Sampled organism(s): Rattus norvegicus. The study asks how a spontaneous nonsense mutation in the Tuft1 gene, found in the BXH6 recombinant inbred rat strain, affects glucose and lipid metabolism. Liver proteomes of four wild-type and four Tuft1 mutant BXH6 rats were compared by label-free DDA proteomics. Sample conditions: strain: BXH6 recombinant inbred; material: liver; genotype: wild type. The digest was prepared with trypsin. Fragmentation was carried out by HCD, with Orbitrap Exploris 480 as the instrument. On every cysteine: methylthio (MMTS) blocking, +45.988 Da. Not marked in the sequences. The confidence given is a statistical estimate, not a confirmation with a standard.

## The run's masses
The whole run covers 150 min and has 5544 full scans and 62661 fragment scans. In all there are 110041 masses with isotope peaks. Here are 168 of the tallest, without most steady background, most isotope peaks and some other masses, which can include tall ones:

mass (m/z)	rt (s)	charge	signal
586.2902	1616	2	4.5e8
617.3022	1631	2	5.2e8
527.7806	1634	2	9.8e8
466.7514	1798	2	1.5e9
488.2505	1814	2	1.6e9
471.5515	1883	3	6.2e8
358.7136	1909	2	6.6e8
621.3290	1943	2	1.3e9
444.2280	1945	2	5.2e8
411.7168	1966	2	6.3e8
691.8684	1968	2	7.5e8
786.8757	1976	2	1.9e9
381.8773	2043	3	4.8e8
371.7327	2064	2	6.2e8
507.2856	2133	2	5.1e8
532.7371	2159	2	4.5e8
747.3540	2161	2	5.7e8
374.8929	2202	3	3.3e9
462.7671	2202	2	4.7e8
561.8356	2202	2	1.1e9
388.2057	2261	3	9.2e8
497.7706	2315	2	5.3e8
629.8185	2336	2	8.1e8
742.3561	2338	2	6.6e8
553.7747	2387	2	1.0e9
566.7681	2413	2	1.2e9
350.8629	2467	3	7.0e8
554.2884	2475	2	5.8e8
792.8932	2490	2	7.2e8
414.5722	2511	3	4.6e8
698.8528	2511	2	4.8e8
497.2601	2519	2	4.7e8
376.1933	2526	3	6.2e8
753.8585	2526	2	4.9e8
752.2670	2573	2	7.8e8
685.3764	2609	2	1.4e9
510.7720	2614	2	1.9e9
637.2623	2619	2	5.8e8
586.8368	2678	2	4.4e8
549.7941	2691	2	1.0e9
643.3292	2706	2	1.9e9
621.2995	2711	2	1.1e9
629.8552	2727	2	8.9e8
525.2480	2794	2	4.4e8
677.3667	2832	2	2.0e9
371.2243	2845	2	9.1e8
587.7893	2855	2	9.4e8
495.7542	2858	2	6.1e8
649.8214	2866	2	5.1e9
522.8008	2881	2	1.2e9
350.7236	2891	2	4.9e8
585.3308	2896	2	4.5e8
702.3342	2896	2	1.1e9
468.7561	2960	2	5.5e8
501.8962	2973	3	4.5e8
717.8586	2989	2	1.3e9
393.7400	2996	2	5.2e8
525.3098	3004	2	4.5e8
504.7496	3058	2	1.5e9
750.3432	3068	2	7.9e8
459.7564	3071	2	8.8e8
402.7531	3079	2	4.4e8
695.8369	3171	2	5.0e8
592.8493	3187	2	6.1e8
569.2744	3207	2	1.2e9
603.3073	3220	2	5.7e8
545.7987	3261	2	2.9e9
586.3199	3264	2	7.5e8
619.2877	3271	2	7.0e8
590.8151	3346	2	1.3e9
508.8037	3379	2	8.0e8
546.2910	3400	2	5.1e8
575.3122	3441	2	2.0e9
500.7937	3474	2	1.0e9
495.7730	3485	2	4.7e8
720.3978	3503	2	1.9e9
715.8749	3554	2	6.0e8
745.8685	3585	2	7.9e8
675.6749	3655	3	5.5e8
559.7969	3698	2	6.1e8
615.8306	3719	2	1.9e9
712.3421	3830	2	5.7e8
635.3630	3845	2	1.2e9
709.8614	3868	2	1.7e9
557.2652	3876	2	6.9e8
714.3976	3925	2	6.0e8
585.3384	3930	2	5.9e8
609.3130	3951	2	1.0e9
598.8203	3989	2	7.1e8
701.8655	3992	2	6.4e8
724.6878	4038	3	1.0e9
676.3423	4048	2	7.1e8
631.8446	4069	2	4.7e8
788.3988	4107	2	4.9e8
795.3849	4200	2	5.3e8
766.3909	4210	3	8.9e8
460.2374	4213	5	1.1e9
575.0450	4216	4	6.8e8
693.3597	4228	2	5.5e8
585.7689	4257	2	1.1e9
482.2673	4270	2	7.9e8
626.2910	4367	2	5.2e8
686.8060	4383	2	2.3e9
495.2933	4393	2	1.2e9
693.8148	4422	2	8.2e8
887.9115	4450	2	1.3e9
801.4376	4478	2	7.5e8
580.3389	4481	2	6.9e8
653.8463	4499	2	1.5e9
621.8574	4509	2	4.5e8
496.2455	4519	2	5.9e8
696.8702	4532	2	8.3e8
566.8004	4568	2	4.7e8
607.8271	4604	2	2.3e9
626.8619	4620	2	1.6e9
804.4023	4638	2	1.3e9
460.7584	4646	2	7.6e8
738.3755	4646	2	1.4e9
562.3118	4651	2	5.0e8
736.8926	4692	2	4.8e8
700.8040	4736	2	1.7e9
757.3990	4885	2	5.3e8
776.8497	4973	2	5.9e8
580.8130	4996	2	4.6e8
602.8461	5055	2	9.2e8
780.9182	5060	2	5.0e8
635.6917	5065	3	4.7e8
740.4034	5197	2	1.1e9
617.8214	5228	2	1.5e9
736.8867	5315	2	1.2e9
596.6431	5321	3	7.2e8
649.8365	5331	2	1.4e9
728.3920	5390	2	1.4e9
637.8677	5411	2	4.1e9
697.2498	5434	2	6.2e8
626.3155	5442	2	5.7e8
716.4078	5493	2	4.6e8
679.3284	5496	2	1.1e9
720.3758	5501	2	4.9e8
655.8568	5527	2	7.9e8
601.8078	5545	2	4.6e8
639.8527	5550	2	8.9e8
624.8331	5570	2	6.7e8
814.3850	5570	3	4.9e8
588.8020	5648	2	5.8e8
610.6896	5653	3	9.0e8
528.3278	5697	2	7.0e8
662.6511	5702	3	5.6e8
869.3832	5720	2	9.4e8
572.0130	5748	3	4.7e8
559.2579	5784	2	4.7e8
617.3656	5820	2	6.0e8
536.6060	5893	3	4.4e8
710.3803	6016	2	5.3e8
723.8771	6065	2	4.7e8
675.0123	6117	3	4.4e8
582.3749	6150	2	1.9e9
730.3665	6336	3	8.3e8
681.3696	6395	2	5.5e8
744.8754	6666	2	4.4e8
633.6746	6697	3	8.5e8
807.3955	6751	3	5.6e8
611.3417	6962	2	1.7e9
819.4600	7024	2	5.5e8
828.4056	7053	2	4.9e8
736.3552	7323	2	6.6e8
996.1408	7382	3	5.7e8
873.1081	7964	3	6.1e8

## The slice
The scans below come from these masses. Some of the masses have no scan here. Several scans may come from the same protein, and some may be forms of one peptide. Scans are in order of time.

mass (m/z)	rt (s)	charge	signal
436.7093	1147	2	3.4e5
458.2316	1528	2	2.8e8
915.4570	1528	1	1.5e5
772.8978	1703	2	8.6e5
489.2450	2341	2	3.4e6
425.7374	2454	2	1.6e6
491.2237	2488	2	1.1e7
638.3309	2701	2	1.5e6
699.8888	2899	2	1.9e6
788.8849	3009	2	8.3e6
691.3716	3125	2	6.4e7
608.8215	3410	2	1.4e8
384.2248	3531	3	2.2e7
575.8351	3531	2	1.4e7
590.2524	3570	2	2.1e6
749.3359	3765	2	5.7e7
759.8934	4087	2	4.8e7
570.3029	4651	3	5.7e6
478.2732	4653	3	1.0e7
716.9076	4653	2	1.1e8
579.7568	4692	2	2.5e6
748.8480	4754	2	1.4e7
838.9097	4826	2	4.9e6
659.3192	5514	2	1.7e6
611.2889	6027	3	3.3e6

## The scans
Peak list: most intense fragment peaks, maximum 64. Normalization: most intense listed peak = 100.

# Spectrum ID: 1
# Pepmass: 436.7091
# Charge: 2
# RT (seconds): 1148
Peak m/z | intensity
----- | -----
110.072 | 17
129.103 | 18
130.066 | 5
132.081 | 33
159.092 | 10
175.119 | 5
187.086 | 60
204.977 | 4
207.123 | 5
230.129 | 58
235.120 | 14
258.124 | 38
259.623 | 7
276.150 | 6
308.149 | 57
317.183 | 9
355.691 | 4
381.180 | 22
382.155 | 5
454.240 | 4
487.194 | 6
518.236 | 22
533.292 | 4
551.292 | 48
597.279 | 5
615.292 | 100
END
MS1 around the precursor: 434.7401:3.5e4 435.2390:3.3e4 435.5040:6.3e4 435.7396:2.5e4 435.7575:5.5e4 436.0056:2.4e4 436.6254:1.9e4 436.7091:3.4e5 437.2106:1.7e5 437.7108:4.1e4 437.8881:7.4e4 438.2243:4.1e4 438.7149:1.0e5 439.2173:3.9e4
Fragment assignments: 381.180 -> y3 +M[Oxidation]SK; 518.236 -> y4 +H; 259.623 -> y4++; 615.292 -> y5 +P; 308.149 -> y5++; 258.124 -> b2 +AW; 129.103 -> y1-H2O; 317.183 -> y3-CH4SO; 454.240 -> y4-CH4SO; 551.292 -> y5-CH4SO; 597.279 -> y5-H2O; 276.150 -> y5-CH4SO++; 230.129 -> a2; 207.123 -> internal-PH-CO; 235.120 -> internal-PH; 382.155 -> internal-PHM[Oxidation]; 110.072 -> imm(H); 159.092 -> imm(W)
Candidate: AWPHM[Oxidation]SK
Confidence in the match: 90%
From: Triokinase/FMN cyclase (Tkfc, Q4KLZ6)

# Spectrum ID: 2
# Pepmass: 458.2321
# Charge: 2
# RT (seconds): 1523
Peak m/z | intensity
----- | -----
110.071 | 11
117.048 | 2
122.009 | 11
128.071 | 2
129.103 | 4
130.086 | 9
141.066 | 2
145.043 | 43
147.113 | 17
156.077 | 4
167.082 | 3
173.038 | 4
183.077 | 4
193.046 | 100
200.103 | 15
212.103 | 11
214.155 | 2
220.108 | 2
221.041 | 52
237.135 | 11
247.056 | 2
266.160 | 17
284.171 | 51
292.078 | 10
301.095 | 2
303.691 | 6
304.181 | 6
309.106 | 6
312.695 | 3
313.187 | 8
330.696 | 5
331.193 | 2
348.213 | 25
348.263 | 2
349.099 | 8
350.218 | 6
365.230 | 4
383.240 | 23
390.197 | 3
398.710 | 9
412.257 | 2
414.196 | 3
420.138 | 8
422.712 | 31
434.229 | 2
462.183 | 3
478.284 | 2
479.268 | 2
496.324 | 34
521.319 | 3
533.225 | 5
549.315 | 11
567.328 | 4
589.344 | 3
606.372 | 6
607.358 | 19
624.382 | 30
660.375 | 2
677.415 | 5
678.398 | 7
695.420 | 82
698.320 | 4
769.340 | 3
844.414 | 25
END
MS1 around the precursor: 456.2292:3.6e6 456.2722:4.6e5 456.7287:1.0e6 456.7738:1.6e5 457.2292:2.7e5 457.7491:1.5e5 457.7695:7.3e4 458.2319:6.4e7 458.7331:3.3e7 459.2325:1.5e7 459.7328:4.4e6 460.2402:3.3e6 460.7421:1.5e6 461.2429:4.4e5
Fragment assignments: 147.113 -> y1 +K; 284.171 -> y2 +H; 383.240 -> y3 +V; 496.324 -> y4 +I; 624.382 -> y5 +Q; 312.695 -> y5++; 695.420 -> y6 +A; 348.213 -> y6++; 844.414 -> y7 +C; 422.712 -> y7++; 221.041 -> b2 +AC; 292.078 -> b3 +A; 420.138 -> b4 +Q; 533.225 -> b5 +I; 129.103 -> y1-H2O; 130.086 -> y1-NH3; 266.160 -> y2-H2O; 365.230 -> y3-H2O; 607.358 -> y5-NH3; 304.181 -> y5-NH3++; 678.398 -> y6-NH3; 414.196 -> y7-NH3++; 193.046 -> a2; 200.103 -> internal-AQ; 237.135 -> internal-VH; 313.187 -> internal-AQI; 349.099 -> internal-CAQ; 350.218 -> internal-IVH; 412.257 -> internal-AQIV; 462.183 -> internal-CAQI; 110.071 -> imm(H)
Candidate: ACAQIVHK
Confidence in the match: 99%
From: Cystathionine gamma-lyase (Cth, P18757)

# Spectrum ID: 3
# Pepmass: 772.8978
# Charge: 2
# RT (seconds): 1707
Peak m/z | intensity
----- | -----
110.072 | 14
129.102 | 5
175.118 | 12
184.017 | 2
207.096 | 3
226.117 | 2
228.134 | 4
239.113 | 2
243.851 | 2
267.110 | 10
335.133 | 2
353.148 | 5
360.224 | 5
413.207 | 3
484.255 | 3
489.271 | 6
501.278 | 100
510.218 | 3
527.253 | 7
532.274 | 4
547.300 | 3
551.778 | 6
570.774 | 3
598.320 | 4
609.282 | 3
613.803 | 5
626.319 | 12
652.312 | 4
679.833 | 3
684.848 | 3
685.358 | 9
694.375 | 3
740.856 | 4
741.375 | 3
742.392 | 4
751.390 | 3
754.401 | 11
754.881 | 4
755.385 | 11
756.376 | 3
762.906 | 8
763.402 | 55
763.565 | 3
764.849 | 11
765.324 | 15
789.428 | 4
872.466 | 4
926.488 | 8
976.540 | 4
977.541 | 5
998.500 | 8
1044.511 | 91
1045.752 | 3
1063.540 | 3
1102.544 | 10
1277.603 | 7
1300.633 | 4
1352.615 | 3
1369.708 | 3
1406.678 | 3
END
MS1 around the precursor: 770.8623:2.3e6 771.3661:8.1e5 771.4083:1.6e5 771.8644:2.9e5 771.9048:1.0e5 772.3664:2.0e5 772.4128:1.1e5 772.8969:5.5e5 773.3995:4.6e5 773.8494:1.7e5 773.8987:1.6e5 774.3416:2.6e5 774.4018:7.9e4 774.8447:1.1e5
Fragment assignments: 175.118 -> y1 +R; 501.278 -> y4 +PQT; 998.500 -> y9; 228.134 -> b2 +VQ; 547.300 -> b4 +YR; 872.466 -> b7 +PVE; 1044.511 -> b9 +GD; 484.255 -> y4-NH3; 1300.633 -> y11-NH3; 626.319 -> b11-H2O++; 226.117 -> internal-PQ
Candidate: VQYRPVEGDPQTR
Confidence in the match: 90%
From: Single Ig IL-1-related receptor (Sigirr, Q4V892)

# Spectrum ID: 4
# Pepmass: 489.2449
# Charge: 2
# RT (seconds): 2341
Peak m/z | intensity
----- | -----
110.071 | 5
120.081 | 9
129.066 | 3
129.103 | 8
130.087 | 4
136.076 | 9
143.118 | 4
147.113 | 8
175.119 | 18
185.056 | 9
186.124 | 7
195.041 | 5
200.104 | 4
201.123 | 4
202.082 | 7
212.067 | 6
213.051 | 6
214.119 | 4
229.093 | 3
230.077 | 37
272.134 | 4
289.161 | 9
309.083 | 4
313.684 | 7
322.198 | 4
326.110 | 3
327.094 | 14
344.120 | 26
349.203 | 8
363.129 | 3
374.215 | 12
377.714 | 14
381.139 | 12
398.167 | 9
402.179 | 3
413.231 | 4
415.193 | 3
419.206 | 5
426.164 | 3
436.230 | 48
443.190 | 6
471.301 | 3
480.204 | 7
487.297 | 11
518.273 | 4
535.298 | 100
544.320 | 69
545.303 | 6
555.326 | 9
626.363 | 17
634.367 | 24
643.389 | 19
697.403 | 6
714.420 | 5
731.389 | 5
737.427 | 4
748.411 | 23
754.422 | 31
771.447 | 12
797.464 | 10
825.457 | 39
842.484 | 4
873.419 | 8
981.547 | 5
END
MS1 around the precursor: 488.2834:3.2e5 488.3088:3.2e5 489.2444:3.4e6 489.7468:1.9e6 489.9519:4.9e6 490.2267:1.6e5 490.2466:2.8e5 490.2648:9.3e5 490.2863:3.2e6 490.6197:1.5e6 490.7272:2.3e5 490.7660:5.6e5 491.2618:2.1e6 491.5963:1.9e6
Fragment assignments: 175.119 -> y1 +R; 289.161 -> y2 +N; 436.230 -> y3 +F; 535.298 -> y4 +V; 634.367 -> y5 +V; 748.411 -> y6 +N; 230.077 -> b2 +DN; 344.120 -> b3 +N; 443.190 -> b4 +V; 272.134 -> y2-NH3; 419.206 -> y3-NH3; 518.273 -> y4-NH3; 731.389 -> y6-NH3; 212.067 -> b2-H2O; 213.051 -> b2-NH3; 326.110 -> b3-H2O; 327.094 -> b3-NH3; 426.164 -> b4-NH3; 202.082 -> a2; 415.193 -> a4; 186.124 -> internal-NV-CO; 214.119 -> internal-NV; 229.093 -> internal-NN; 120.081 -> imm(F)
Candidate: DNNVVFNR
Confidence in the match: 99%
From: Mitochondrial import inner membrane translocase subunit TIM44 (Timm44, O35094)
Further peaks fit a co-eluting peptide: TRPTVAAGAVGLAQR, 3+, precursor 489.95. Ions: 374.215 -> y3; 487.297 -> y4; 544.320 -> y5; 555.326 -> b5; 626.363 -> b6; 643.389 -> y6; 697.403 -> b7; 754.422 -> b8; 771.447 -> y8; 825.457 -> b9; 842.484 -> y9; 981.547 -> b11

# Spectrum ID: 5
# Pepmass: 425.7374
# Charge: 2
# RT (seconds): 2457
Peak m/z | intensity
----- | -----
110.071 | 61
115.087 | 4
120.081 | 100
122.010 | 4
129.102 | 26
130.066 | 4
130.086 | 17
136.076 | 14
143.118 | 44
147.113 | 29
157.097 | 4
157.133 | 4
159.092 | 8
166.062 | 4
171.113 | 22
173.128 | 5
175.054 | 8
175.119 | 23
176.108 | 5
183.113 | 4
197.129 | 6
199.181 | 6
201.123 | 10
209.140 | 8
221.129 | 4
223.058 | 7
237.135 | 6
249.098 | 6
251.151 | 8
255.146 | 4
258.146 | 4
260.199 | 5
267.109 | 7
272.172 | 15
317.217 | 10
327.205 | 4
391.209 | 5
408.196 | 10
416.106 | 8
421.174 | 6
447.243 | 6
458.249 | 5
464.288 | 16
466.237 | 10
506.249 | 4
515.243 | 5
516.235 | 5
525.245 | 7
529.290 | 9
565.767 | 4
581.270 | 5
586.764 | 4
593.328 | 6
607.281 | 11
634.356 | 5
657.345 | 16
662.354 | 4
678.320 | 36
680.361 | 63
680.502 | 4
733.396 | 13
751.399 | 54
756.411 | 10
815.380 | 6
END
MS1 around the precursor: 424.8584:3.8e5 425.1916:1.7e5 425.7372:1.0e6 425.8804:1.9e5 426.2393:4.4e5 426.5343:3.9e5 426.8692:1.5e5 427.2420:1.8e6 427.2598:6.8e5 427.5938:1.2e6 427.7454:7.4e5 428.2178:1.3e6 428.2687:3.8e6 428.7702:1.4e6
Fragment assignments: 147.113 -> y1 +K; 260.199 -> y2 +L; 317.217 -> y3 +G; 464.288 -> y4 +F; 593.328 -> y5 +E; 680.361 -> y6 +S; 751.399 -> y7 +A; 171.113 -> b2 +VA; 258.146 -> b3 +S; 129.102 -> y1-H2O; 130.086 -> y1-NH3; 662.354 -> y6-H2O; 733.396 -> y7-H2O; 143.118 -> a2; 421.174 -> internal-SEFG; 120.081 -> imm(F)
Candidate: VASEFGLK
Confidence in the match: 99%
From: Cystathionine gamma-lyase (Cth, P18757)
Further peaks fit a co-eluting peptide: TCEHVQAWPR, 3+, precursor 424.86. Ions: 175.119 -> y1; 272.172 -> y2; 458.249 -> y3; 529.290 -> y4; 657.345 -> y5; 756.411 -> y6

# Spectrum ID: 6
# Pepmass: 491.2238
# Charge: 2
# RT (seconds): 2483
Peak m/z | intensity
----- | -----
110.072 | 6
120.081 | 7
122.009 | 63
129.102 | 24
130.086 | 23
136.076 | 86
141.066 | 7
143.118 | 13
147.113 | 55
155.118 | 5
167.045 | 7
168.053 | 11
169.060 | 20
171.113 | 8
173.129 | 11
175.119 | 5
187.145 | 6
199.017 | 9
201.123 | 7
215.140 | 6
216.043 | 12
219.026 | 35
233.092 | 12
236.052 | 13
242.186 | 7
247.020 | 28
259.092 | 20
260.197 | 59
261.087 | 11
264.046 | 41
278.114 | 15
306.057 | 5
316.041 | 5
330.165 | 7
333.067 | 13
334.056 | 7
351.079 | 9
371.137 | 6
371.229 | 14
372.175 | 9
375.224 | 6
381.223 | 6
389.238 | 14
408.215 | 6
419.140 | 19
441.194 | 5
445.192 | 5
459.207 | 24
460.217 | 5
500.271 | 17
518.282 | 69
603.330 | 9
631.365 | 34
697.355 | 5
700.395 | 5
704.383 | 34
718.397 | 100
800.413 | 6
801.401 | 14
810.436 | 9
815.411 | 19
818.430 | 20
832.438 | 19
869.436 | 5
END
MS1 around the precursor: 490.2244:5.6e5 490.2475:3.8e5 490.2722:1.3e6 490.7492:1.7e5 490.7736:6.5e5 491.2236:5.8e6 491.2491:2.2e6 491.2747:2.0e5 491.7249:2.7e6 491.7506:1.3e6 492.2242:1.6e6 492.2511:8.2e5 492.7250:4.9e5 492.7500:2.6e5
Fragment assignments: 147.113 -> y1 +K; 260.197 -> y2 +I; 389.238 -> y3 +E; 518.282 -> y4 +E; 631.365 -> y5 +L; 718.397 -> y6 +S; 832.438 -> y7 +N; 264.046 -> b2 +CN; 351.079 -> b3 +S; 129.102 -> y1-H2O; 130.086 -> y1-NH3; 242.186 -> y2-H2O; 371.229 -> y3-H2O; 500.271 -> y4-H2O; 815.411 -> y7-NH3; 408.215 -> y7-NH3++; 247.020 -> b2-NH3; 333.067 -> b3-H2O; 334.056 -> b3-NH3; 122.009 -> a1; 236.052 -> a2; 173.129 -> internal-SL-CO; 201.123 -> internal-SL; 259.092 -> internal-EE; 330.165 -> internal-SLE; 372.175 -> internal-LEE; 459.207 -> internal-SLEE
Candidate: CNSLEEIK
Confidence in the match: 99%
From: Spectrin alpha chain, non-erythrocytic 1 (Sptan1, P16086)

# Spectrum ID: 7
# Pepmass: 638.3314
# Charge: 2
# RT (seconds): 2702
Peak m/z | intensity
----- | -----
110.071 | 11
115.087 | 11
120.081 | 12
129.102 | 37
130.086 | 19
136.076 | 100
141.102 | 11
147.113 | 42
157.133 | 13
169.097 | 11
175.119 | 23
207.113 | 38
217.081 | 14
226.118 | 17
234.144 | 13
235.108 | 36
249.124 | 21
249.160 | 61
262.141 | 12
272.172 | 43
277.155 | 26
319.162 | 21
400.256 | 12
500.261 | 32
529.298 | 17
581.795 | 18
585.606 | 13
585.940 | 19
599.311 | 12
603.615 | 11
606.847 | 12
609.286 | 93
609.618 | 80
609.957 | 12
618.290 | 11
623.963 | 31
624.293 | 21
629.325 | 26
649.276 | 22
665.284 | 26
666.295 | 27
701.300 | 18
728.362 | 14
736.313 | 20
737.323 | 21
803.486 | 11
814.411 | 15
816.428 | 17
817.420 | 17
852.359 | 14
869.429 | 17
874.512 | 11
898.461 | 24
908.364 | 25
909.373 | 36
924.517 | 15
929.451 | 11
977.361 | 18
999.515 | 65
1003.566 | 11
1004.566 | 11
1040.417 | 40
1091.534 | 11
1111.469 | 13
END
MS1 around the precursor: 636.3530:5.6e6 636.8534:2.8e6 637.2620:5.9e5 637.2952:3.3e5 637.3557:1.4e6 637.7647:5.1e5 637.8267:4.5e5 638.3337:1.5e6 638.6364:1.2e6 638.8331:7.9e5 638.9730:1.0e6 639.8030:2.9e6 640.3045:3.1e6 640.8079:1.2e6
Fragment assignments: 147.113 -> y1 +K; 234.144 -> y2 +S; 599.311 -> y5 +HDL; 728.362 -> y6 +E; 898.461 -> y8 +GL; 999.515 -> y9 +T; 500.261 -> y9++; 581.795 -> y10++ +Y; 277.155 -> b2 +LY; 814.411 -> b7; 929.451 -> b8 +D; 129.102 -> y1-H2O; 130.086 -> y1-NH3; 249.160 -> a2; 629.325 -> prec-H2O++; 110.071 -> imm(H); 136.076 -> imm(Y)
Candidate: LYTGLEHDLSK
Confidence in the match: 99%
From: Proteasome activator complex subunit 4 (Psme4, A0A0G2KAX0)

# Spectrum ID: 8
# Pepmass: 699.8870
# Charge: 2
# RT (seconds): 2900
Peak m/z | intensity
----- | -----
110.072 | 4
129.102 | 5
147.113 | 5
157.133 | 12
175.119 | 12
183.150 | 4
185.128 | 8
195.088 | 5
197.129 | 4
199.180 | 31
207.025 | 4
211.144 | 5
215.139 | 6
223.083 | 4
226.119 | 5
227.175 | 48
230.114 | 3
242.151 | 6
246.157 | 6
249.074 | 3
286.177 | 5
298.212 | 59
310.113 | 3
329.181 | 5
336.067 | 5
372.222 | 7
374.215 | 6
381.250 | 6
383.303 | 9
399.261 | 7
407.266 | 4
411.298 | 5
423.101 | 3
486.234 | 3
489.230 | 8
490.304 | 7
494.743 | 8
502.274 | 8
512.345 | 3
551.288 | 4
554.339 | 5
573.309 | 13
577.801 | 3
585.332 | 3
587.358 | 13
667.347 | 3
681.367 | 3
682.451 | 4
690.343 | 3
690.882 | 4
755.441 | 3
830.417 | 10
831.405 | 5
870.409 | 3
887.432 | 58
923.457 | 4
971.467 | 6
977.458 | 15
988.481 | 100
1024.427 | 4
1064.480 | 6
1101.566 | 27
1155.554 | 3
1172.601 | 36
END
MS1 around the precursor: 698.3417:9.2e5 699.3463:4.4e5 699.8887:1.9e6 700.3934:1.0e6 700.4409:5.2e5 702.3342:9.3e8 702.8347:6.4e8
Fragment assignments: 175.119 -> y1 +R; 246.157 -> y2 +A; 374.215 -> y3 +Q; 502.274 -> y4 +Q; 573.309 -> y5 +A; 830.417 -> y7 +EQ; 887.432 -> y8 +G; 988.481 -> y9 +T; 494.743 -> y9++; 1101.566 -> y10 +I; 551.288 -> y10++; 1172.601 -> y11 +A; 227.175 -> b2 +LL; 298.212 -> b3 +A; 411.298 -> b4 +I; 512.345 -> b5 +T; 870.409 -> y8-NH3; 486.234 -> y9-NH3++; 577.801 -> y11-H2O++; 199.180 -> a2; 383.303 -> a4; 690.882 -> prec-H2O++; 157.133 -> internal-LA-CO; 185.128 -> internal-LA; 197.129 -> internal-IT-H2O; 215.139 -> internal-IT; 286.177 -> internal-AIT; 399.261 -> internal-LAIT
Candidate: LLAITGEQAQQAR
Confidence in the match: 99%
From: Alanine--tRNA ligase, mitochondrial (Aars2, D3ZX08)

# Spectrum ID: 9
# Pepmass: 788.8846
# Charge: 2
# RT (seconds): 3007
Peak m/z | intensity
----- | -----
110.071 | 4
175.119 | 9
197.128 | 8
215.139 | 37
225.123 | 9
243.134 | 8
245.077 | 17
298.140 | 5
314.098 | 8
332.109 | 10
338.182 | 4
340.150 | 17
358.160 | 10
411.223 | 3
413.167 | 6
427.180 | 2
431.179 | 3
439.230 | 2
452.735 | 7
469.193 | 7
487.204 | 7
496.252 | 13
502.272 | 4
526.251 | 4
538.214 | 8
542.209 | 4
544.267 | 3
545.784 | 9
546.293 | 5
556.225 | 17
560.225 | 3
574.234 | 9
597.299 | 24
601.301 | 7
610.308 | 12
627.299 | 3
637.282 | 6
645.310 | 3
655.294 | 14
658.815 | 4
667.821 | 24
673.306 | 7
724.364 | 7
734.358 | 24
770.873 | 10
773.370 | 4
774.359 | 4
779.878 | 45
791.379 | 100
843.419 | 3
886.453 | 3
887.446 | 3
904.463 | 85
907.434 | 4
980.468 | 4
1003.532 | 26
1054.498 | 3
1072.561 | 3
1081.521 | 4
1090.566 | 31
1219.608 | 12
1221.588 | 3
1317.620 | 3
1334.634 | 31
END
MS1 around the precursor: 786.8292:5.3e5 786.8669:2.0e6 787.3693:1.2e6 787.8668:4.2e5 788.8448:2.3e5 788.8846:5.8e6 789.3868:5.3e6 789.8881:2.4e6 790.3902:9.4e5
Fragment assignments: 175.119 -> y1 +R; 338.182 -> y2 +Y; 439.230 -> y3 +T; 496.252 -> y4 +G; 597.299 -> y5 +T; 734.358 -> y6 +H; 791.379 -> y7 +G; 904.463 -> y8 +L; 452.735 -> y8++; 1003.532 -> y9 +V; 502.272 -> y9++; 1090.566 -> y10 +S; 545.784 -> y10++; 1219.608 -> y11 +E; 610.308 -> y11++; 1334.634 -> y12 +D; 667.821 -> y12++; 724.364 -> y13++ +I; 243.134 -> b2 +EI; 358.160 -> b3 +D; 487.204 -> b4 +E; 574.234 -> b5 +S; 673.306 -> b6 +V; 980.468 -> b9 +LGH; 1081.521 -> b10 +T; 773.370 -> y7-H2O; 774.359 -> y7-NH3; 886.453 -> y8-H2O; 887.446 -> y8-NH3; 1072.561 -> y10-H2O; 601.301 -> y11-H2O++; 658.815 -> y12-H2O++; 225.123 -> b2-H2O; 340.150 -> b3-H2O; 469.193 -> b4-H2O; 556.225 -> b5-H2O; 655.294 -> b6-H2O; 215.139 -> a2; 645.310 -> a6; 779.878 -> prec-H2O++; 245.077 -> internal-DE; 314.098 -> internal-DES-H2O; 332.109 -> internal-DES; 431.179 -> internal-DESV; 110.071 -> imm(H)
Candidate: EIDESVLGHTGTYR
Confidence in the match: 99%
From: Mitochondrial import inner membrane translocase subunit TIM44 (Timm44, O35094)

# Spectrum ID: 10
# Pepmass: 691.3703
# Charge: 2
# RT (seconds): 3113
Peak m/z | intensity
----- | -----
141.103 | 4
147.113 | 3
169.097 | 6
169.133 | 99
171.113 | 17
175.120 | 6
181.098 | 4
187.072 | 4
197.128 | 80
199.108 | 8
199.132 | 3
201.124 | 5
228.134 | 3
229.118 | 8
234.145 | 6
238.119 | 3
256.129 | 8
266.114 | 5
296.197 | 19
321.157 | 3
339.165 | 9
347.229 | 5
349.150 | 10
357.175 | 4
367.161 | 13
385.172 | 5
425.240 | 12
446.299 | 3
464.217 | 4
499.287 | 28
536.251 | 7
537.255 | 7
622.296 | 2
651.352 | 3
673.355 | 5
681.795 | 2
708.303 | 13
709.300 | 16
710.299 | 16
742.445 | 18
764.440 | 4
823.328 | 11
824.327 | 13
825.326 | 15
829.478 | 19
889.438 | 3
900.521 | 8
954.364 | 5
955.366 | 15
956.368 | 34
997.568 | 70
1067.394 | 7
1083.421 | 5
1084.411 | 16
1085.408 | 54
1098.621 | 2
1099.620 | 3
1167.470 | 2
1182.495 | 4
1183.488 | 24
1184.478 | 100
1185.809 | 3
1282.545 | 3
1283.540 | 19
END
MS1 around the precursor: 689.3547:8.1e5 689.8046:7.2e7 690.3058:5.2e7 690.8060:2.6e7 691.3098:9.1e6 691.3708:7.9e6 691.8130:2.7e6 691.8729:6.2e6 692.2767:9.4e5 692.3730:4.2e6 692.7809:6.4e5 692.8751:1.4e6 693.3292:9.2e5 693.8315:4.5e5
Fragment assignments: 147.113 -> y1 +K; 234.145 -> y2 +S; 347.229 -> y3 +L; 446.299 -> y4 +V; 742.445 -> y7 +PAQ; 829.478 -> y8 +S; 900.521 -> y9 +A; 997.568 -> y10 +P; 499.287 -> y10++; 1098.621 -> y11 +T; 187.072 -> b2 +EG; 385.172 -> b4 +PT; 266.114 -> b3-H2O; 367.161 -> b4-H2O; 464.217 -> b5-H2O; 256.129 -> a3; 357.175 -> a4; 1099.620 -> y11 M+1
Candidate: EGPTPASPAQVLSK
Confidence in the match: 99%
From: Triokinase/FMN cyclase (Tkfc, Q4KLZ6)

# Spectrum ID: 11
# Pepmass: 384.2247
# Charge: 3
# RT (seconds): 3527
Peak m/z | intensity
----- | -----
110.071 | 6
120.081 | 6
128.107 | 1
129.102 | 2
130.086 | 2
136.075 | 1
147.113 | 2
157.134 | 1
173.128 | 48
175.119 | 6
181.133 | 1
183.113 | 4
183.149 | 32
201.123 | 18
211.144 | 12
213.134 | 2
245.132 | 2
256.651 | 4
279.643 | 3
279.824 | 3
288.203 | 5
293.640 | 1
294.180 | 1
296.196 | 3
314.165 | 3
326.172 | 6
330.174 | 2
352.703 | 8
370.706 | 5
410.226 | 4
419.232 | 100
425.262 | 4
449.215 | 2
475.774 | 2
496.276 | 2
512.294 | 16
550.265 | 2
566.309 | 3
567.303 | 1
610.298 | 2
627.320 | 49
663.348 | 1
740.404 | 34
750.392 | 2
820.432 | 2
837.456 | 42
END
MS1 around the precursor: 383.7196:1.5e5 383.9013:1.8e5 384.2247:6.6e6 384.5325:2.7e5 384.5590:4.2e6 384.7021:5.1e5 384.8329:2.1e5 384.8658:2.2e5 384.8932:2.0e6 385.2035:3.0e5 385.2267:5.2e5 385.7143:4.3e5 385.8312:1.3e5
Fragment assignments: 175.119 -> y1 +R; 288.203 -> y2 +L; 425.262 -> y3 +H; 213.134 -> y3++; 512.294 -> y4 +S; 256.651 -> y4++; 627.320 -> y5 +D; 314.165 -> y5++; 740.404 -> y6 +L; 370.706 -> y6++; 837.456 -> y7 +P; 419.232 -> y7++; 279.824 -> y7+++; 475.774 -> y8++ +I; 201.123 -> b2 +IS; 610.298 -> y5-NH3; 820.432 -> y7-NH3; 410.226 -> y7-H2O++; 183.113 -> b2-H2O; 296.196 -> b3-H2O; 173.128 -> a2; 183.149 -> internal-IP-CO; 211.144 -> internal-IP; 326.172 -> internal-PLD; 550.265 -> internal-PLDSH; 663.348 -> internal-PLDSHL; 110.071 -> imm(H)
Candidate: ISIPLDSHLR
Confidence in the match: 99%
From: Integral membrane transport protein UST5r (Ust5r, A0A9K3Y8C4)

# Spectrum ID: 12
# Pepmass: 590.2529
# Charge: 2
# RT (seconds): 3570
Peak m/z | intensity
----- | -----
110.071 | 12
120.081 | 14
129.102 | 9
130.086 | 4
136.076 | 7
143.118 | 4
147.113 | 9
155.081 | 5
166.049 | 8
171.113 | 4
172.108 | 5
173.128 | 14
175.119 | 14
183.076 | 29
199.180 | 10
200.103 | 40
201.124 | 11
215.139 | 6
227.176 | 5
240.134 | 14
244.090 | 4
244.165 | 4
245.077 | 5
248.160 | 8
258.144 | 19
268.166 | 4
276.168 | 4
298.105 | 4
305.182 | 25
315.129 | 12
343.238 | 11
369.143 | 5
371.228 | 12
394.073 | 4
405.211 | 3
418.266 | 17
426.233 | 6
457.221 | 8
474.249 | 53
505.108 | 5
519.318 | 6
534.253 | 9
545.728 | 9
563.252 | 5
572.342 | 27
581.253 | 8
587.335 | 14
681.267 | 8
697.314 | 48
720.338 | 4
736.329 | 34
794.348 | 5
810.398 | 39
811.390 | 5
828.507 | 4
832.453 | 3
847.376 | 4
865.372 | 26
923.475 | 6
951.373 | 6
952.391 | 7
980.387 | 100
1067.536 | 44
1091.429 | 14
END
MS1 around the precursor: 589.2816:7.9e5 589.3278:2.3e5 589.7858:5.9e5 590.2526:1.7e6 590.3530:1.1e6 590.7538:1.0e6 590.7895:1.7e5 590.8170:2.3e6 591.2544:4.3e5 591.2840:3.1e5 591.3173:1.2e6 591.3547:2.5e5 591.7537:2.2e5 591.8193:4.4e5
Fragment assignments: 175.119 -> y1 +R; 474.249 -> y4 +PAM; 587.335 -> y5 +L; 736.329 -> y6 +C; 865.372 -> y7 +E; 200.103 -> b2 +AQ; 315.129 -> b3 +D; 457.221 -> y4-NH3; 1091.429 -> y9-NH3; 545.728 -> y9-H2O++; 183.076 -> b2-NH3; 298.105 -> b3-NH3; 172.108 -> a2; 244.090 -> internal-QD; 245.077 -> internal-DE; 394.073 -> internal-DEC
Candidate: AQDECLPAMR
Confidence in the match: 99%
From: Histidine-rich glycoprotein (Hrg, Q99PS8)
Further peaks fit a co-eluting peptide: ISGLIYEETR, 2+, precursor 590.82. Ions: 201.124 -> b2; 258.144 -> b3; 276.168 -> y2; 371.228 -> b4; 405.211 -> y3; 534.253 -> y4; 697.314 -> y5; 810.398 -> y6; 1067.536 -> y9

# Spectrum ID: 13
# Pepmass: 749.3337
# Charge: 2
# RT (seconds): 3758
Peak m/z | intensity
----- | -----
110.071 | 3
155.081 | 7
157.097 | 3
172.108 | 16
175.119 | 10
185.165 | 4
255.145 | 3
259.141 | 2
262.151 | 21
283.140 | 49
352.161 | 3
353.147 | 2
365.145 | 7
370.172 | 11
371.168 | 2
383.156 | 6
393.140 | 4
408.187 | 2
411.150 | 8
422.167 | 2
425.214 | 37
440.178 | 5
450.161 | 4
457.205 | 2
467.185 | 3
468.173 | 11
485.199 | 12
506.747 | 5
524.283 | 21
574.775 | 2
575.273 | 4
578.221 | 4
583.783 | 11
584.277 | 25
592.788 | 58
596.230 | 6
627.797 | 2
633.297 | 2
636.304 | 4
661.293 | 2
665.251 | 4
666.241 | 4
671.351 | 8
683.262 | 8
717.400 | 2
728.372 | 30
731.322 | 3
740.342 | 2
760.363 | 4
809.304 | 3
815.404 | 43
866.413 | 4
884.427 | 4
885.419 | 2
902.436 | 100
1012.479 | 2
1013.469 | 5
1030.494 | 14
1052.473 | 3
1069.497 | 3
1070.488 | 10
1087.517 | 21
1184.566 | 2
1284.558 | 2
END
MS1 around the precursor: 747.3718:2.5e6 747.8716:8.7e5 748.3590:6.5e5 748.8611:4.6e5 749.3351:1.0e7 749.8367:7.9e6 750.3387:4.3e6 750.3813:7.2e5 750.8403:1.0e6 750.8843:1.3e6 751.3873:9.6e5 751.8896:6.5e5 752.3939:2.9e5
Fragment assignments: 175.119 -> y1 +R; 262.151 -> y2 +S; 425.214 -> y3 +Y; 524.283 -> y4 +V; 671.351 -> y5 +F; 728.372 -> y6 +G; 815.404 -> y7 +S; 902.436 -> y8 +S; 1030.494 -> y9 +Q; 1087.517 -> y10 +G; 1184.566 -> y11 +P; 592.788 -> y11++; 636.304 -> y12++ +S; 411.150 -> b4; 468.173 -> b5 +G; 596.230 -> b6 +Q; 683.262 -> b7 +S; 408.187 -> y3-NH3; 884.427 -> y8-H2O; 1012.479 -> y9-H2O; 1013.469 -> y9-NH3; 506.747 -> y9-H2O++; 1069.497 -> y10-H2O; 1070.488 -> y10-NH3; 583.783 -> y11-H2O++; 584.277 -> y11-NH3++; 627.797 -> y12-NH3++; 393.140 -> b4-H2O; 450.161 -> b5-H2O; 578.221 -> b6-H2O; 665.251 -> b7-H2O; 666.241 -> b7-NH3; 809.304 -> b9-H2O; 383.156 -> a4; 440.178 -> a5; 155.081 -> internal-PG; 283.140 -> internal-PGQ; 370.172 -> internal-SPGQ; 457.205 -> internal-PGQSS
Candidate: [Gln->pyro-Glu]-QDSPGQSSGFVYSR
Confidence in the match: 99%
From: Cystathionine gamma-lyase (Cth, P18757)

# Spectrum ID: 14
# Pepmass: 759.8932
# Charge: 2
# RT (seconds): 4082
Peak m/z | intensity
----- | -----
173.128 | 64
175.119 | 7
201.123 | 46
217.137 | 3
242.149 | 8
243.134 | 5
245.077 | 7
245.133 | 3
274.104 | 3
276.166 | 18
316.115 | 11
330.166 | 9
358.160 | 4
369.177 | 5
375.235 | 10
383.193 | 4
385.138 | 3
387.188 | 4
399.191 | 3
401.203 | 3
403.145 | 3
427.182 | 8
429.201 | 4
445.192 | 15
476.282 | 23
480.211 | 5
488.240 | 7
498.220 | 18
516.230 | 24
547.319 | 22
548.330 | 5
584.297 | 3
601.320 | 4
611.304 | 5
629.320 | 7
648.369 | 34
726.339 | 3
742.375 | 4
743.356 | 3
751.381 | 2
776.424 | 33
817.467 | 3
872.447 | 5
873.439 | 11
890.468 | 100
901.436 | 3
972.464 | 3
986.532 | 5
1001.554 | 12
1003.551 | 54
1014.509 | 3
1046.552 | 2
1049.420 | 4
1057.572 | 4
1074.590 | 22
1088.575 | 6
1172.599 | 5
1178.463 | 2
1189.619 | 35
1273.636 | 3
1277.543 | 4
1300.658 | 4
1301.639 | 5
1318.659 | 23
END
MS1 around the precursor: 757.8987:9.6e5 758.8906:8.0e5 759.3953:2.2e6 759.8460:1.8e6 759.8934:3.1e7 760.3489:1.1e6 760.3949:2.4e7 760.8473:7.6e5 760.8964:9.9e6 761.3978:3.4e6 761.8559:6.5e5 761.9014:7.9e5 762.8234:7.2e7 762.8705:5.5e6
Fragment assignments: 175.119 -> y1 +R; 276.166 -> y2 +T; 375.235 -> y3 +V; 476.282 -> y4 +T; 547.319 -> y5 +A; 648.369 -> y6 +T; 776.424 -> y7 +Q; 890.468 -> y8 +N; 1003.551 -> y9 +L; 1074.590 -> y10 +A; 1189.619 -> y11 +D; 1318.659 -> y12 +E; 201.123 -> b2 +SL; 330.166 -> b3 +E; 445.192 -> b4 +D; 516.230 -> b5 +A; 629.320 -> b6 +L; 743.356 -> b7 +N; 972.464 -> b9 +QT; 873.439 -> y8-NH3; 986.532 -> y9-NH3; 1057.572 -> y10-NH3; 1172.599 -> y11-NH3; 1300.658 -> y12-H2O; 1301.639 -> y12-NH3; 427.182 -> b4-H2O; 498.220 -> b5-H2O; 611.304 -> b6-H2O; 173.128 -> a2; 601.320 -> a6; 751.381 -> prec-NH3++; 243.134 -> internal-LE; 245.077 -> internal-ED; 316.115 -> internal-EDA; 358.160 -> internal-LED; 429.201 -> internal-LEDA
Candidate: SLEDALNQTATVTR
Confidence in the match: 99%
From: MICOS complex subunit Mic60 (Immt, Q3KR86)

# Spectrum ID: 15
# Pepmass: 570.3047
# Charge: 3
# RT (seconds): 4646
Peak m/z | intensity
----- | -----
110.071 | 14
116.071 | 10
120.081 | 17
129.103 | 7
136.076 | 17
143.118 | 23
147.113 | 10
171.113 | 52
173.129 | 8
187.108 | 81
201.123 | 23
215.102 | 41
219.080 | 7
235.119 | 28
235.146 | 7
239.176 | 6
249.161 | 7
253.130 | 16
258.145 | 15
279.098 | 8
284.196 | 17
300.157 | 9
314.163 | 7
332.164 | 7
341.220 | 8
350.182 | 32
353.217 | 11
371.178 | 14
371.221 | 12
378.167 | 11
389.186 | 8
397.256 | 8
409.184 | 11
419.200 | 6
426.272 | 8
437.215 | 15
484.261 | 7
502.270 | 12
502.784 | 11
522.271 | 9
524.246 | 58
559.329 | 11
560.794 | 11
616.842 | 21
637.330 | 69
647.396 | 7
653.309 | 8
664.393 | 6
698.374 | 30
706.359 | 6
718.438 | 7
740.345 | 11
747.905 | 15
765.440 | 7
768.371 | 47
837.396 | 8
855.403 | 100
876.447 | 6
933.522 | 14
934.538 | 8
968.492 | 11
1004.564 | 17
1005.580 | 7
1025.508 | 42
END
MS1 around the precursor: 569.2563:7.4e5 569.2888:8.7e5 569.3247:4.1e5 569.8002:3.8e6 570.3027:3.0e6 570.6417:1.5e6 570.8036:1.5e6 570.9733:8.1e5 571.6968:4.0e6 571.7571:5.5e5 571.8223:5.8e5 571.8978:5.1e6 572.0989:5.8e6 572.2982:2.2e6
Fragment assignments: 147.113 -> y1 +K; 397.256 -> y3 +HL; 647.396 -> y5 +HL; 718.438 -> y6 +A; 933.522 -> y8 +SQ; 1004.564 -> y9 +A; 502.784 -> y9++; 559.329 -> y10++ +I; 616.842 -> y11++ +D; 698.374 -> y12++ +Y; 747.905 -> y13++ +V; 215.102 -> b2 +DV; 129.103 -> y1-H2O; 187.108 -> a2; 300.157 -> internal-DIA; 378.167 -> internal-VYD; 110.071 -> imm(H); 136.076 -> imm(Y)
Candidate: DVVYDIASQAHLHLK
Confidence in the match: 99%
From: NADH dehydrogenase (ubiquinone) complex I, assembly factor 6 (Ndufaf6, D3ZN43)

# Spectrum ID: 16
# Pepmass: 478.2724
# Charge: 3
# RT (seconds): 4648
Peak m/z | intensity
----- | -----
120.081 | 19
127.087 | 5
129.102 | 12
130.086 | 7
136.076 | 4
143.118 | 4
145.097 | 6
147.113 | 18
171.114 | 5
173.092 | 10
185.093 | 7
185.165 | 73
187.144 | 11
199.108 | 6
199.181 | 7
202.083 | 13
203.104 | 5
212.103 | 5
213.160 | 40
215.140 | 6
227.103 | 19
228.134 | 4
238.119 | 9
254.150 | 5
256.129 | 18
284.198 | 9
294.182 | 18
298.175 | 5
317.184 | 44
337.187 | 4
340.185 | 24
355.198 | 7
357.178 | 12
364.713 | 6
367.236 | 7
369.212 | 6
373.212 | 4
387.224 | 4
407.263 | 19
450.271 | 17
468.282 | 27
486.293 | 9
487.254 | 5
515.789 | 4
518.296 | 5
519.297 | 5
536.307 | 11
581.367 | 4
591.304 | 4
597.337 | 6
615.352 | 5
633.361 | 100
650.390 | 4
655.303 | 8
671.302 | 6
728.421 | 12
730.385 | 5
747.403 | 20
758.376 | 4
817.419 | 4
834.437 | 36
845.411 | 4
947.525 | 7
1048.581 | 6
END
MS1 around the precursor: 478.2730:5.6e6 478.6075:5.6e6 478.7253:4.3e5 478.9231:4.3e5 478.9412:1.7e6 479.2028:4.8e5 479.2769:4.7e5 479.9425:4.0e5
Fragment assignments: 147.113 -> y1 +K; 294.182 -> y2 +F; 407.263 -> y3 +L; 536.307 -> y4 +E; 633.361 -> y5 +P; 317.184 -> y5++; 747.403 -> y6 +N; 834.437 -> y7 +S; 947.525 -> y8 +L; 213.160 -> b2 +IV; 284.198 -> b3 +A; 486.293 -> b5 +TT; 129.102 -> y1-H2O; 130.086 -> y1-NH3; 518.296 -> y4-H2O; 615.352 -> y5-H2O; 730.385 -> y6-NH3; 367.236 -> b4-H2O; 468.282 -> b5-H2O; 581.367 -> b6-H2O; 185.165 -> a2; 143.118 -> internal-VA-CO; 145.097 -> internal-AT-CO; 171.114 -> internal-VA; 173.092 -> internal-AT; 185.093 -> internal-TT-H2O; 187.144 -> internal-TL-CO; 199.108 -> internal-PE-CO; 202.083 -> internal-SN; 203.104 -> internal-TT; 212.103 -> internal-NP; 215.140 -> internal-TL; 227.103 -> internal-PE; 340.185 -> internal-PEL; 387.224 -> internal-ATTL; 487.254 -> internal-PELF; 120.081 -> imm(F)
Candidate: IVATTLSNPELFK
Confidence in the match: 99%
From: Aspartate aminotransferase, cytoplasmic (Got1, P13221)

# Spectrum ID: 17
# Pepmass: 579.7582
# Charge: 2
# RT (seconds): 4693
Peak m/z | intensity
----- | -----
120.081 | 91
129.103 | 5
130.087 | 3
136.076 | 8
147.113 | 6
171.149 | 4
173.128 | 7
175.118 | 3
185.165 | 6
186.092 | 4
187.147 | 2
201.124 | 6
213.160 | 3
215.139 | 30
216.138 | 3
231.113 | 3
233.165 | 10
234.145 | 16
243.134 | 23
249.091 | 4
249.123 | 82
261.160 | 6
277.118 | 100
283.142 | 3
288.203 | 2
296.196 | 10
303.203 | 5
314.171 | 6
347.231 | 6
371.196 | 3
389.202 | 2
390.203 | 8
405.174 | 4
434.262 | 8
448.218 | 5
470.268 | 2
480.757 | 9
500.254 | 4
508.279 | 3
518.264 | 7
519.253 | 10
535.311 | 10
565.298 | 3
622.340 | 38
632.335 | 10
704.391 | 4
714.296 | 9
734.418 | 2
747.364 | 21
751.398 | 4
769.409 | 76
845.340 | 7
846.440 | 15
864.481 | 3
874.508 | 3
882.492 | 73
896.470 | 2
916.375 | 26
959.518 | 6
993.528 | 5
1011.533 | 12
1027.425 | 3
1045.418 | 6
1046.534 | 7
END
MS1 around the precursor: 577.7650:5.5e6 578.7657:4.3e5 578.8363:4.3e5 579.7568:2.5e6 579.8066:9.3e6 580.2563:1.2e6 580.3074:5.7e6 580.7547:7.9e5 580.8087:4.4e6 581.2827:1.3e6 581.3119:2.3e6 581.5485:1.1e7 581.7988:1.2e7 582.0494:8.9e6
Fragment assignments: 147.113 -> y1 +K; 303.203 -> y3 +GV; 565.298 -> y5 +FD; 714.296 -> y6 +C; 845.340 -> y7 +M; 916.375 -> y8 +A; 1045.418 -> y9 +E; 243.134 -> b2 +LE; 314.171 -> b3 +A; 129.103 -> y1-H2O; 130.087 -> y1-NH3; 215.139 -> a2; 120.081 -> imm(F)
Candidate: LEAMCFDGVK
Confidence in the match: 99%
From: Eukaryotic translation initiation factor 4C (Eif1ax, A0A8I6GJ49)

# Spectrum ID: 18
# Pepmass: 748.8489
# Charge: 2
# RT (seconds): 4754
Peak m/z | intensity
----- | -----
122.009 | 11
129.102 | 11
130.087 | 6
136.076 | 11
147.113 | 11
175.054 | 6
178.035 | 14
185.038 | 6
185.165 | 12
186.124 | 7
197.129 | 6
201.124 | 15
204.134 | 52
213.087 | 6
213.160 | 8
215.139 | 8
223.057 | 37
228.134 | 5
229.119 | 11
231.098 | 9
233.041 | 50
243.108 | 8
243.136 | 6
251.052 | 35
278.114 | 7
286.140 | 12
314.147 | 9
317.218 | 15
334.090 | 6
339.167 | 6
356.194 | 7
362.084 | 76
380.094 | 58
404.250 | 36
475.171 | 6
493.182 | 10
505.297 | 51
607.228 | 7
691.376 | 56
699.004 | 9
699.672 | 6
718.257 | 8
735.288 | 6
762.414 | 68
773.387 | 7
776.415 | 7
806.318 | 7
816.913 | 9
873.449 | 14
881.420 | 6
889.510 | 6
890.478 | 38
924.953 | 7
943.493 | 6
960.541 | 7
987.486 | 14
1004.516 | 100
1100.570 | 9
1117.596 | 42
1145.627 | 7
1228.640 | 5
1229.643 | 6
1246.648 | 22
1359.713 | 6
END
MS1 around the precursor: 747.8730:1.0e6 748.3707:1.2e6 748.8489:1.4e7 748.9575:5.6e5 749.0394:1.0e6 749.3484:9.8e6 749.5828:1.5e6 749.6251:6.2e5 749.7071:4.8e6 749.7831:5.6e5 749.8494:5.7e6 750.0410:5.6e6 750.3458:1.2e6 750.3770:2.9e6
Fragment assignments: 147.113 -> y1 +K; 204.134 -> y2 +G; 317.218 -> y3 +L; 404.250 -> y4 +S; 505.297 -> y5 +T; 691.376 -> y6 +W; 762.414 -> y7 +A; 890.478 -> y8 +Q; 1004.516 -> y9 +N; 1117.596 -> y10 +L; 1246.648 -> y11 +E; 251.052 -> b2 +CT; 380.094 -> b3 +E; 493.182 -> b4 +L; 607.228 -> b5 +N; 806.318 -> b7 +QA; 129.102 -> y1-H2O; 130.087 -> y1-NH3; 186.124 -> y2-H2O; 873.449 -> y8-NH3; 987.486 -> y9-NH3; 1100.570 -> y10-NH3; 1228.640 -> y11-H2O; 233.041 -> b2-H2O; 362.084 -> b3-H2O; 475.171 -> b4-H2O; 718.257 -> b6-NH3; 122.009 -> a1; 223.057 -> a2; 201.124 -> internal-SL; 213.087 -> internal-TE-H2O; 215.139 -> internal-EL-CO; 228.134 -> internal-LN; 231.098 -> internal-TE; 243.108 -> internal-NQ; 243.136 -> internal-EL; 314.147 -> internal-NQA; 356.194 -> internal-LNQ; 1229.643 -> y11-H2O M+1
Candidate: CTELNQAWTSLGK
Confidence in the match: 99%
From: Spectrin alpha chain, non-erythrocytic 1 (Sptan1, P16086)

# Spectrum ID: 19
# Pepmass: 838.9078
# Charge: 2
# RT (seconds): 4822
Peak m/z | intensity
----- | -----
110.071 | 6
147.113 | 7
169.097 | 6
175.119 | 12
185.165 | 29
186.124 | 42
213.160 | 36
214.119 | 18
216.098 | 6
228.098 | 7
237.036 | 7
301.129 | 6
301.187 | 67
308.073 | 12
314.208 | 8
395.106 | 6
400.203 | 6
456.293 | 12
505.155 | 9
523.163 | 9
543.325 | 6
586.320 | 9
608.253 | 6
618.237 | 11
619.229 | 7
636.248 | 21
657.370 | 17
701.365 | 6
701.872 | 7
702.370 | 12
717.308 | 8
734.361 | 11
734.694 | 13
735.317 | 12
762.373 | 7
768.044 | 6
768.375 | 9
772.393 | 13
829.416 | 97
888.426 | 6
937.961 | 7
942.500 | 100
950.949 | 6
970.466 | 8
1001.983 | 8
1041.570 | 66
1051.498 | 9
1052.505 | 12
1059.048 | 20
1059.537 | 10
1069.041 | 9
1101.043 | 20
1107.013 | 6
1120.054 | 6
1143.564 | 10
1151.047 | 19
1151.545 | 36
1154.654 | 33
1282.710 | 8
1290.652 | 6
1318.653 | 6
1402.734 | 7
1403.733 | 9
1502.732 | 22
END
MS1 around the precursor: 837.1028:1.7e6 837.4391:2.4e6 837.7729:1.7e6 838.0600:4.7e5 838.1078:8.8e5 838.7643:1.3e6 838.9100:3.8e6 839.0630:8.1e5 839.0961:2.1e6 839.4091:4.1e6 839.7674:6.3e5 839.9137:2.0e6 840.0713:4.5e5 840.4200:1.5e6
Fragment assignments: 175.119 -> y1 +R; 456.293 -> y4 +PAL; 543.325 -> y5 +S; 657.370 -> y6 +N; 772.393 -> y7 +D; 829.416 -> y8 +G; 942.500 -> y9 +L; 1041.570 -> y10 +V; 1154.654 -> y11 +L; 1282.710 -> y12 +Q; 237.036 -> b2 +SC; 308.073 -> b3 +A; 395.106 -> b4 +S; 523.163 -> b5 +Q; 636.248 -> b6 +L; 735.317 -> b7 +V; 505.155 -> b5-H2O; 618.237 -> b6-H2O; 717.308 -> b7-H2O; 608.253 -> a6; 169.097 -> internal-PA; 185.165 -> internal-LV-CO; 213.160 -> internal-LV; 216.098 -> internal-SQ
Candidate: SCASQLVLGDNSPALR
Confidence in the match: 99%
From: Aspartate aminotransferase, cytoplasmic (Got1, P13221)

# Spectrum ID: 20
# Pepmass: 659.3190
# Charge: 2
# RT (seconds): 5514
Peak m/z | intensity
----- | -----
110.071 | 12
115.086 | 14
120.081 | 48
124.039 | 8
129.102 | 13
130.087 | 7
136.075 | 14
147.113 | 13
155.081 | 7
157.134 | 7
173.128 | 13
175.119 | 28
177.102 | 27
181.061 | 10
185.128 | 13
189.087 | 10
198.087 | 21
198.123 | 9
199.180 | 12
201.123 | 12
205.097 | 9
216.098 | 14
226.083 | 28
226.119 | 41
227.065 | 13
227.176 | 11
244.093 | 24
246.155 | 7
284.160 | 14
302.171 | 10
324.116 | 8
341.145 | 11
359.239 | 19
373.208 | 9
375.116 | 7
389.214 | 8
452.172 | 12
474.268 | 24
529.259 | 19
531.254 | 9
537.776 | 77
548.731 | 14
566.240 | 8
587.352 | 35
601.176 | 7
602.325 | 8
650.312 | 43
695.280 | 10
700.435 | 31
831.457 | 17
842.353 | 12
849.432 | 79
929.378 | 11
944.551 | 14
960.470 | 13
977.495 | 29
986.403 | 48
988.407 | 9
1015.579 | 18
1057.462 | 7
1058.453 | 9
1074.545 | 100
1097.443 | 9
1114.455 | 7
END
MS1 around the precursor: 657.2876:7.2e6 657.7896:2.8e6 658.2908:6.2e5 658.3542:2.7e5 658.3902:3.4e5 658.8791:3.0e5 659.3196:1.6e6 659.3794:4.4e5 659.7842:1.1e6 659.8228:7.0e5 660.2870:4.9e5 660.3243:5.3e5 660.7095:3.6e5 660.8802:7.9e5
Fragment assignments: 175.119 -> y1 +R; 246.155 -> y2 +A; 359.239 -> y3 +L; 474.268 -> y4 +D; 587.352 -> y5 +L; 700.435 -> y6 +L; 849.432 -> y7 +C; 977.495 -> y8 +Q; 1074.545 -> y9 +P; 537.776 -> y9++; 244.093 -> b2 +QD; 341.145 -> b3 +P; 960.470 -> y8-NH3; 529.259 -> y9-NH3++; 226.083 -> b2-H2O; 227.065 -> b2-NH3; 324.116 -> b3-NH3; 452.172 -> b4-NH3; 601.176 -> b5-NH3; 216.098 -> a2; 650.312 -> prec-H2O++; 157.134 -> internal-LA-CO; 185.128 -> internal-LA; 198.123 -> internal-PQ-CO; 199.180 -> internal-LL-CO; 226.119 -> internal-PQ; 227.176 -> internal-LL; 375.116 -> internal-PQC
Candidate: QDPQCLLDLAR
Confidence in the match: 99%
From: non-specific serine/threonine protein kinase (Tp53rka, A6JXF6)

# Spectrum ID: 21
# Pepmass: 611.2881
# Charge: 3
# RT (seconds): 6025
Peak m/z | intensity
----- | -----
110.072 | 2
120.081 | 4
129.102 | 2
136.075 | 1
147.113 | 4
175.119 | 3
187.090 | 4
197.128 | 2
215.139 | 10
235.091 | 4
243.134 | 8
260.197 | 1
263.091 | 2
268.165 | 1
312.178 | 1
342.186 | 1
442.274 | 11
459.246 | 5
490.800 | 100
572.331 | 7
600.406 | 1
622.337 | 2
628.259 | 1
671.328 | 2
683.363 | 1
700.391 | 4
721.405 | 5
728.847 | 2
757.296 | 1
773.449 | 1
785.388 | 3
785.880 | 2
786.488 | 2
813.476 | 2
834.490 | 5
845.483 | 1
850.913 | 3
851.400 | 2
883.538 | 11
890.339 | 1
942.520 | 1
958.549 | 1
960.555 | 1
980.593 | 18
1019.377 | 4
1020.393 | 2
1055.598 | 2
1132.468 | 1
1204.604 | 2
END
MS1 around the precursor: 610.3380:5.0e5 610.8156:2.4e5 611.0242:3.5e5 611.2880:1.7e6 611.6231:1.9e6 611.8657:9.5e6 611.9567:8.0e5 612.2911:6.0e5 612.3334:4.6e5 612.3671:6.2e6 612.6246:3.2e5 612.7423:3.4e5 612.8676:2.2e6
Fragment assignments: 175.119 -> y1 +R; 312.178 -> y2 +H; 459.246 -> y3 +F; 572.331 -> y4 +L; 700.391 -> y5 +Q; 813.476 -> y6 +L; 942.520 -> y7 +E; 1055.598 -> y8 +L; 1204.604 -> y9 +C; 671.328 -> y10++ +H; 728.847 -> y11++ +D; 785.388 -> y12++ +L; 850.913 -> y13++ +M; 263.091 -> b2 +MM; 628.259 -> b5 +LDH; 890.339 -> b7 +CL; 1019.377 -> b8 +E; 1132.468 -> b9 +L; 683.363 -> y5-NH3; 342.186 -> y5-NH3++; 235.091 -> a2; 110.072 -> imm(H); 120.081 -> imm(F)
Candidate: MMLDHCLELQLFHR
Confidence in the match: 99%
From: Spectrin alpha chain, non-erythrocytic 1 (Sptan1, P16086)
Further peaks fit a co-eluting peptide: LEPPWIQVLK, 2+, precursor 611.87. Ions: 147.113 -> y1; 243.134 -> b2; 260.197 -> y2; 600.406 -> y5; 786.488 -> y6; 883.538 -> y7; 980.593 -> y8

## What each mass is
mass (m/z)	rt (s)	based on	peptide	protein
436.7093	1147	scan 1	AWPHM[Oxidation]SK	Tkfc
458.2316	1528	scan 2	ACAQIVHK	Cth
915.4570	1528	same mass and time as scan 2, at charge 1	ACAQIVHK	Cth
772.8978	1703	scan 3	VQYRPVEGDPQTR	Sigirr
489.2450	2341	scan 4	DNNVVFNR	Timm44
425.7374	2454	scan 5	VASEFGLK	Cth
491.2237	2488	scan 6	CNSLEEIK	Sptan1
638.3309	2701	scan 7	LYTGLEHDLSK	Psme4
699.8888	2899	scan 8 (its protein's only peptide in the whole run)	LLAITGEQAQQAR	Aars2 (rests on one peptide)
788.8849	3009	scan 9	EIDESVLGHTGTYR	Timm44
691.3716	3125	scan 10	EGPTPASPAQVLSK	Tkfc
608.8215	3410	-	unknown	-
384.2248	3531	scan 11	ISIPLDSHLR	Ust5r
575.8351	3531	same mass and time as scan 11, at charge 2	ISIPLDSHLR	Ust5r
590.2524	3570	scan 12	AQDECLPAMR	Hrg
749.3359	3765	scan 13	[Gln->pyro-Glu]-QDSPGQSSGFVYSR	Cth
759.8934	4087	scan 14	SLEDALNQTATVTR	Immt
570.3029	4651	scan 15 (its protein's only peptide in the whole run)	DVVYDIASQAHLHLK	Ndufaf6 (rests on one peptide)
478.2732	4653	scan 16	IVATTLSNPELFK	Got1
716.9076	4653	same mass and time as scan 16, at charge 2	IVATTLSNPELFK	Got1
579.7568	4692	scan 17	LEAMCFDGVK	Eif1ax
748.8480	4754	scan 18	CTELNQAWTSLGK	Sptan1
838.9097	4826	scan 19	SCASQLVLGDNSPALR	Got1
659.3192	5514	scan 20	QDPQCLLDLAR	Tp53rka
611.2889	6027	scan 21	MMLDHCLELQLFHR	Sptan1

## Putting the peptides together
- Scans 1 and 10: 2 peptides of Triokinase/FMN cyclase (Tkfc, Q4KLZ6). These scans cover residues 335-341 and 421-434 of its 578 residues.
- Scans 2, 5 and 13: 3 peptides of Cystathionine gamma-lyase (Cth, P18757). These scans cover residues 48-61, 123-130 and 170-177 of its 398 residues.
- Scans 4 and 9: 2 peptides of Mitochondrial import inner membrane translocase subunit TIM44 (Timm44, O35094). These scans cover residues 190-203 and 251-258 of its 453 residues.
- Scans 6, 18 and 21: 3 peptides of Spectrin alpha chain, non-erythrocytic 1 (Sptan1, P16086). These scans cover residues 1314-1326, 1439-1452 and 2120-2127 of its 2472 residues.
- Scans 16 and 19: 2 peptides of Aspartate aminotransferase, cytoplasmic (Got1, P13221). These scans cover residues 82-97 and 306-318 of its 413 residues.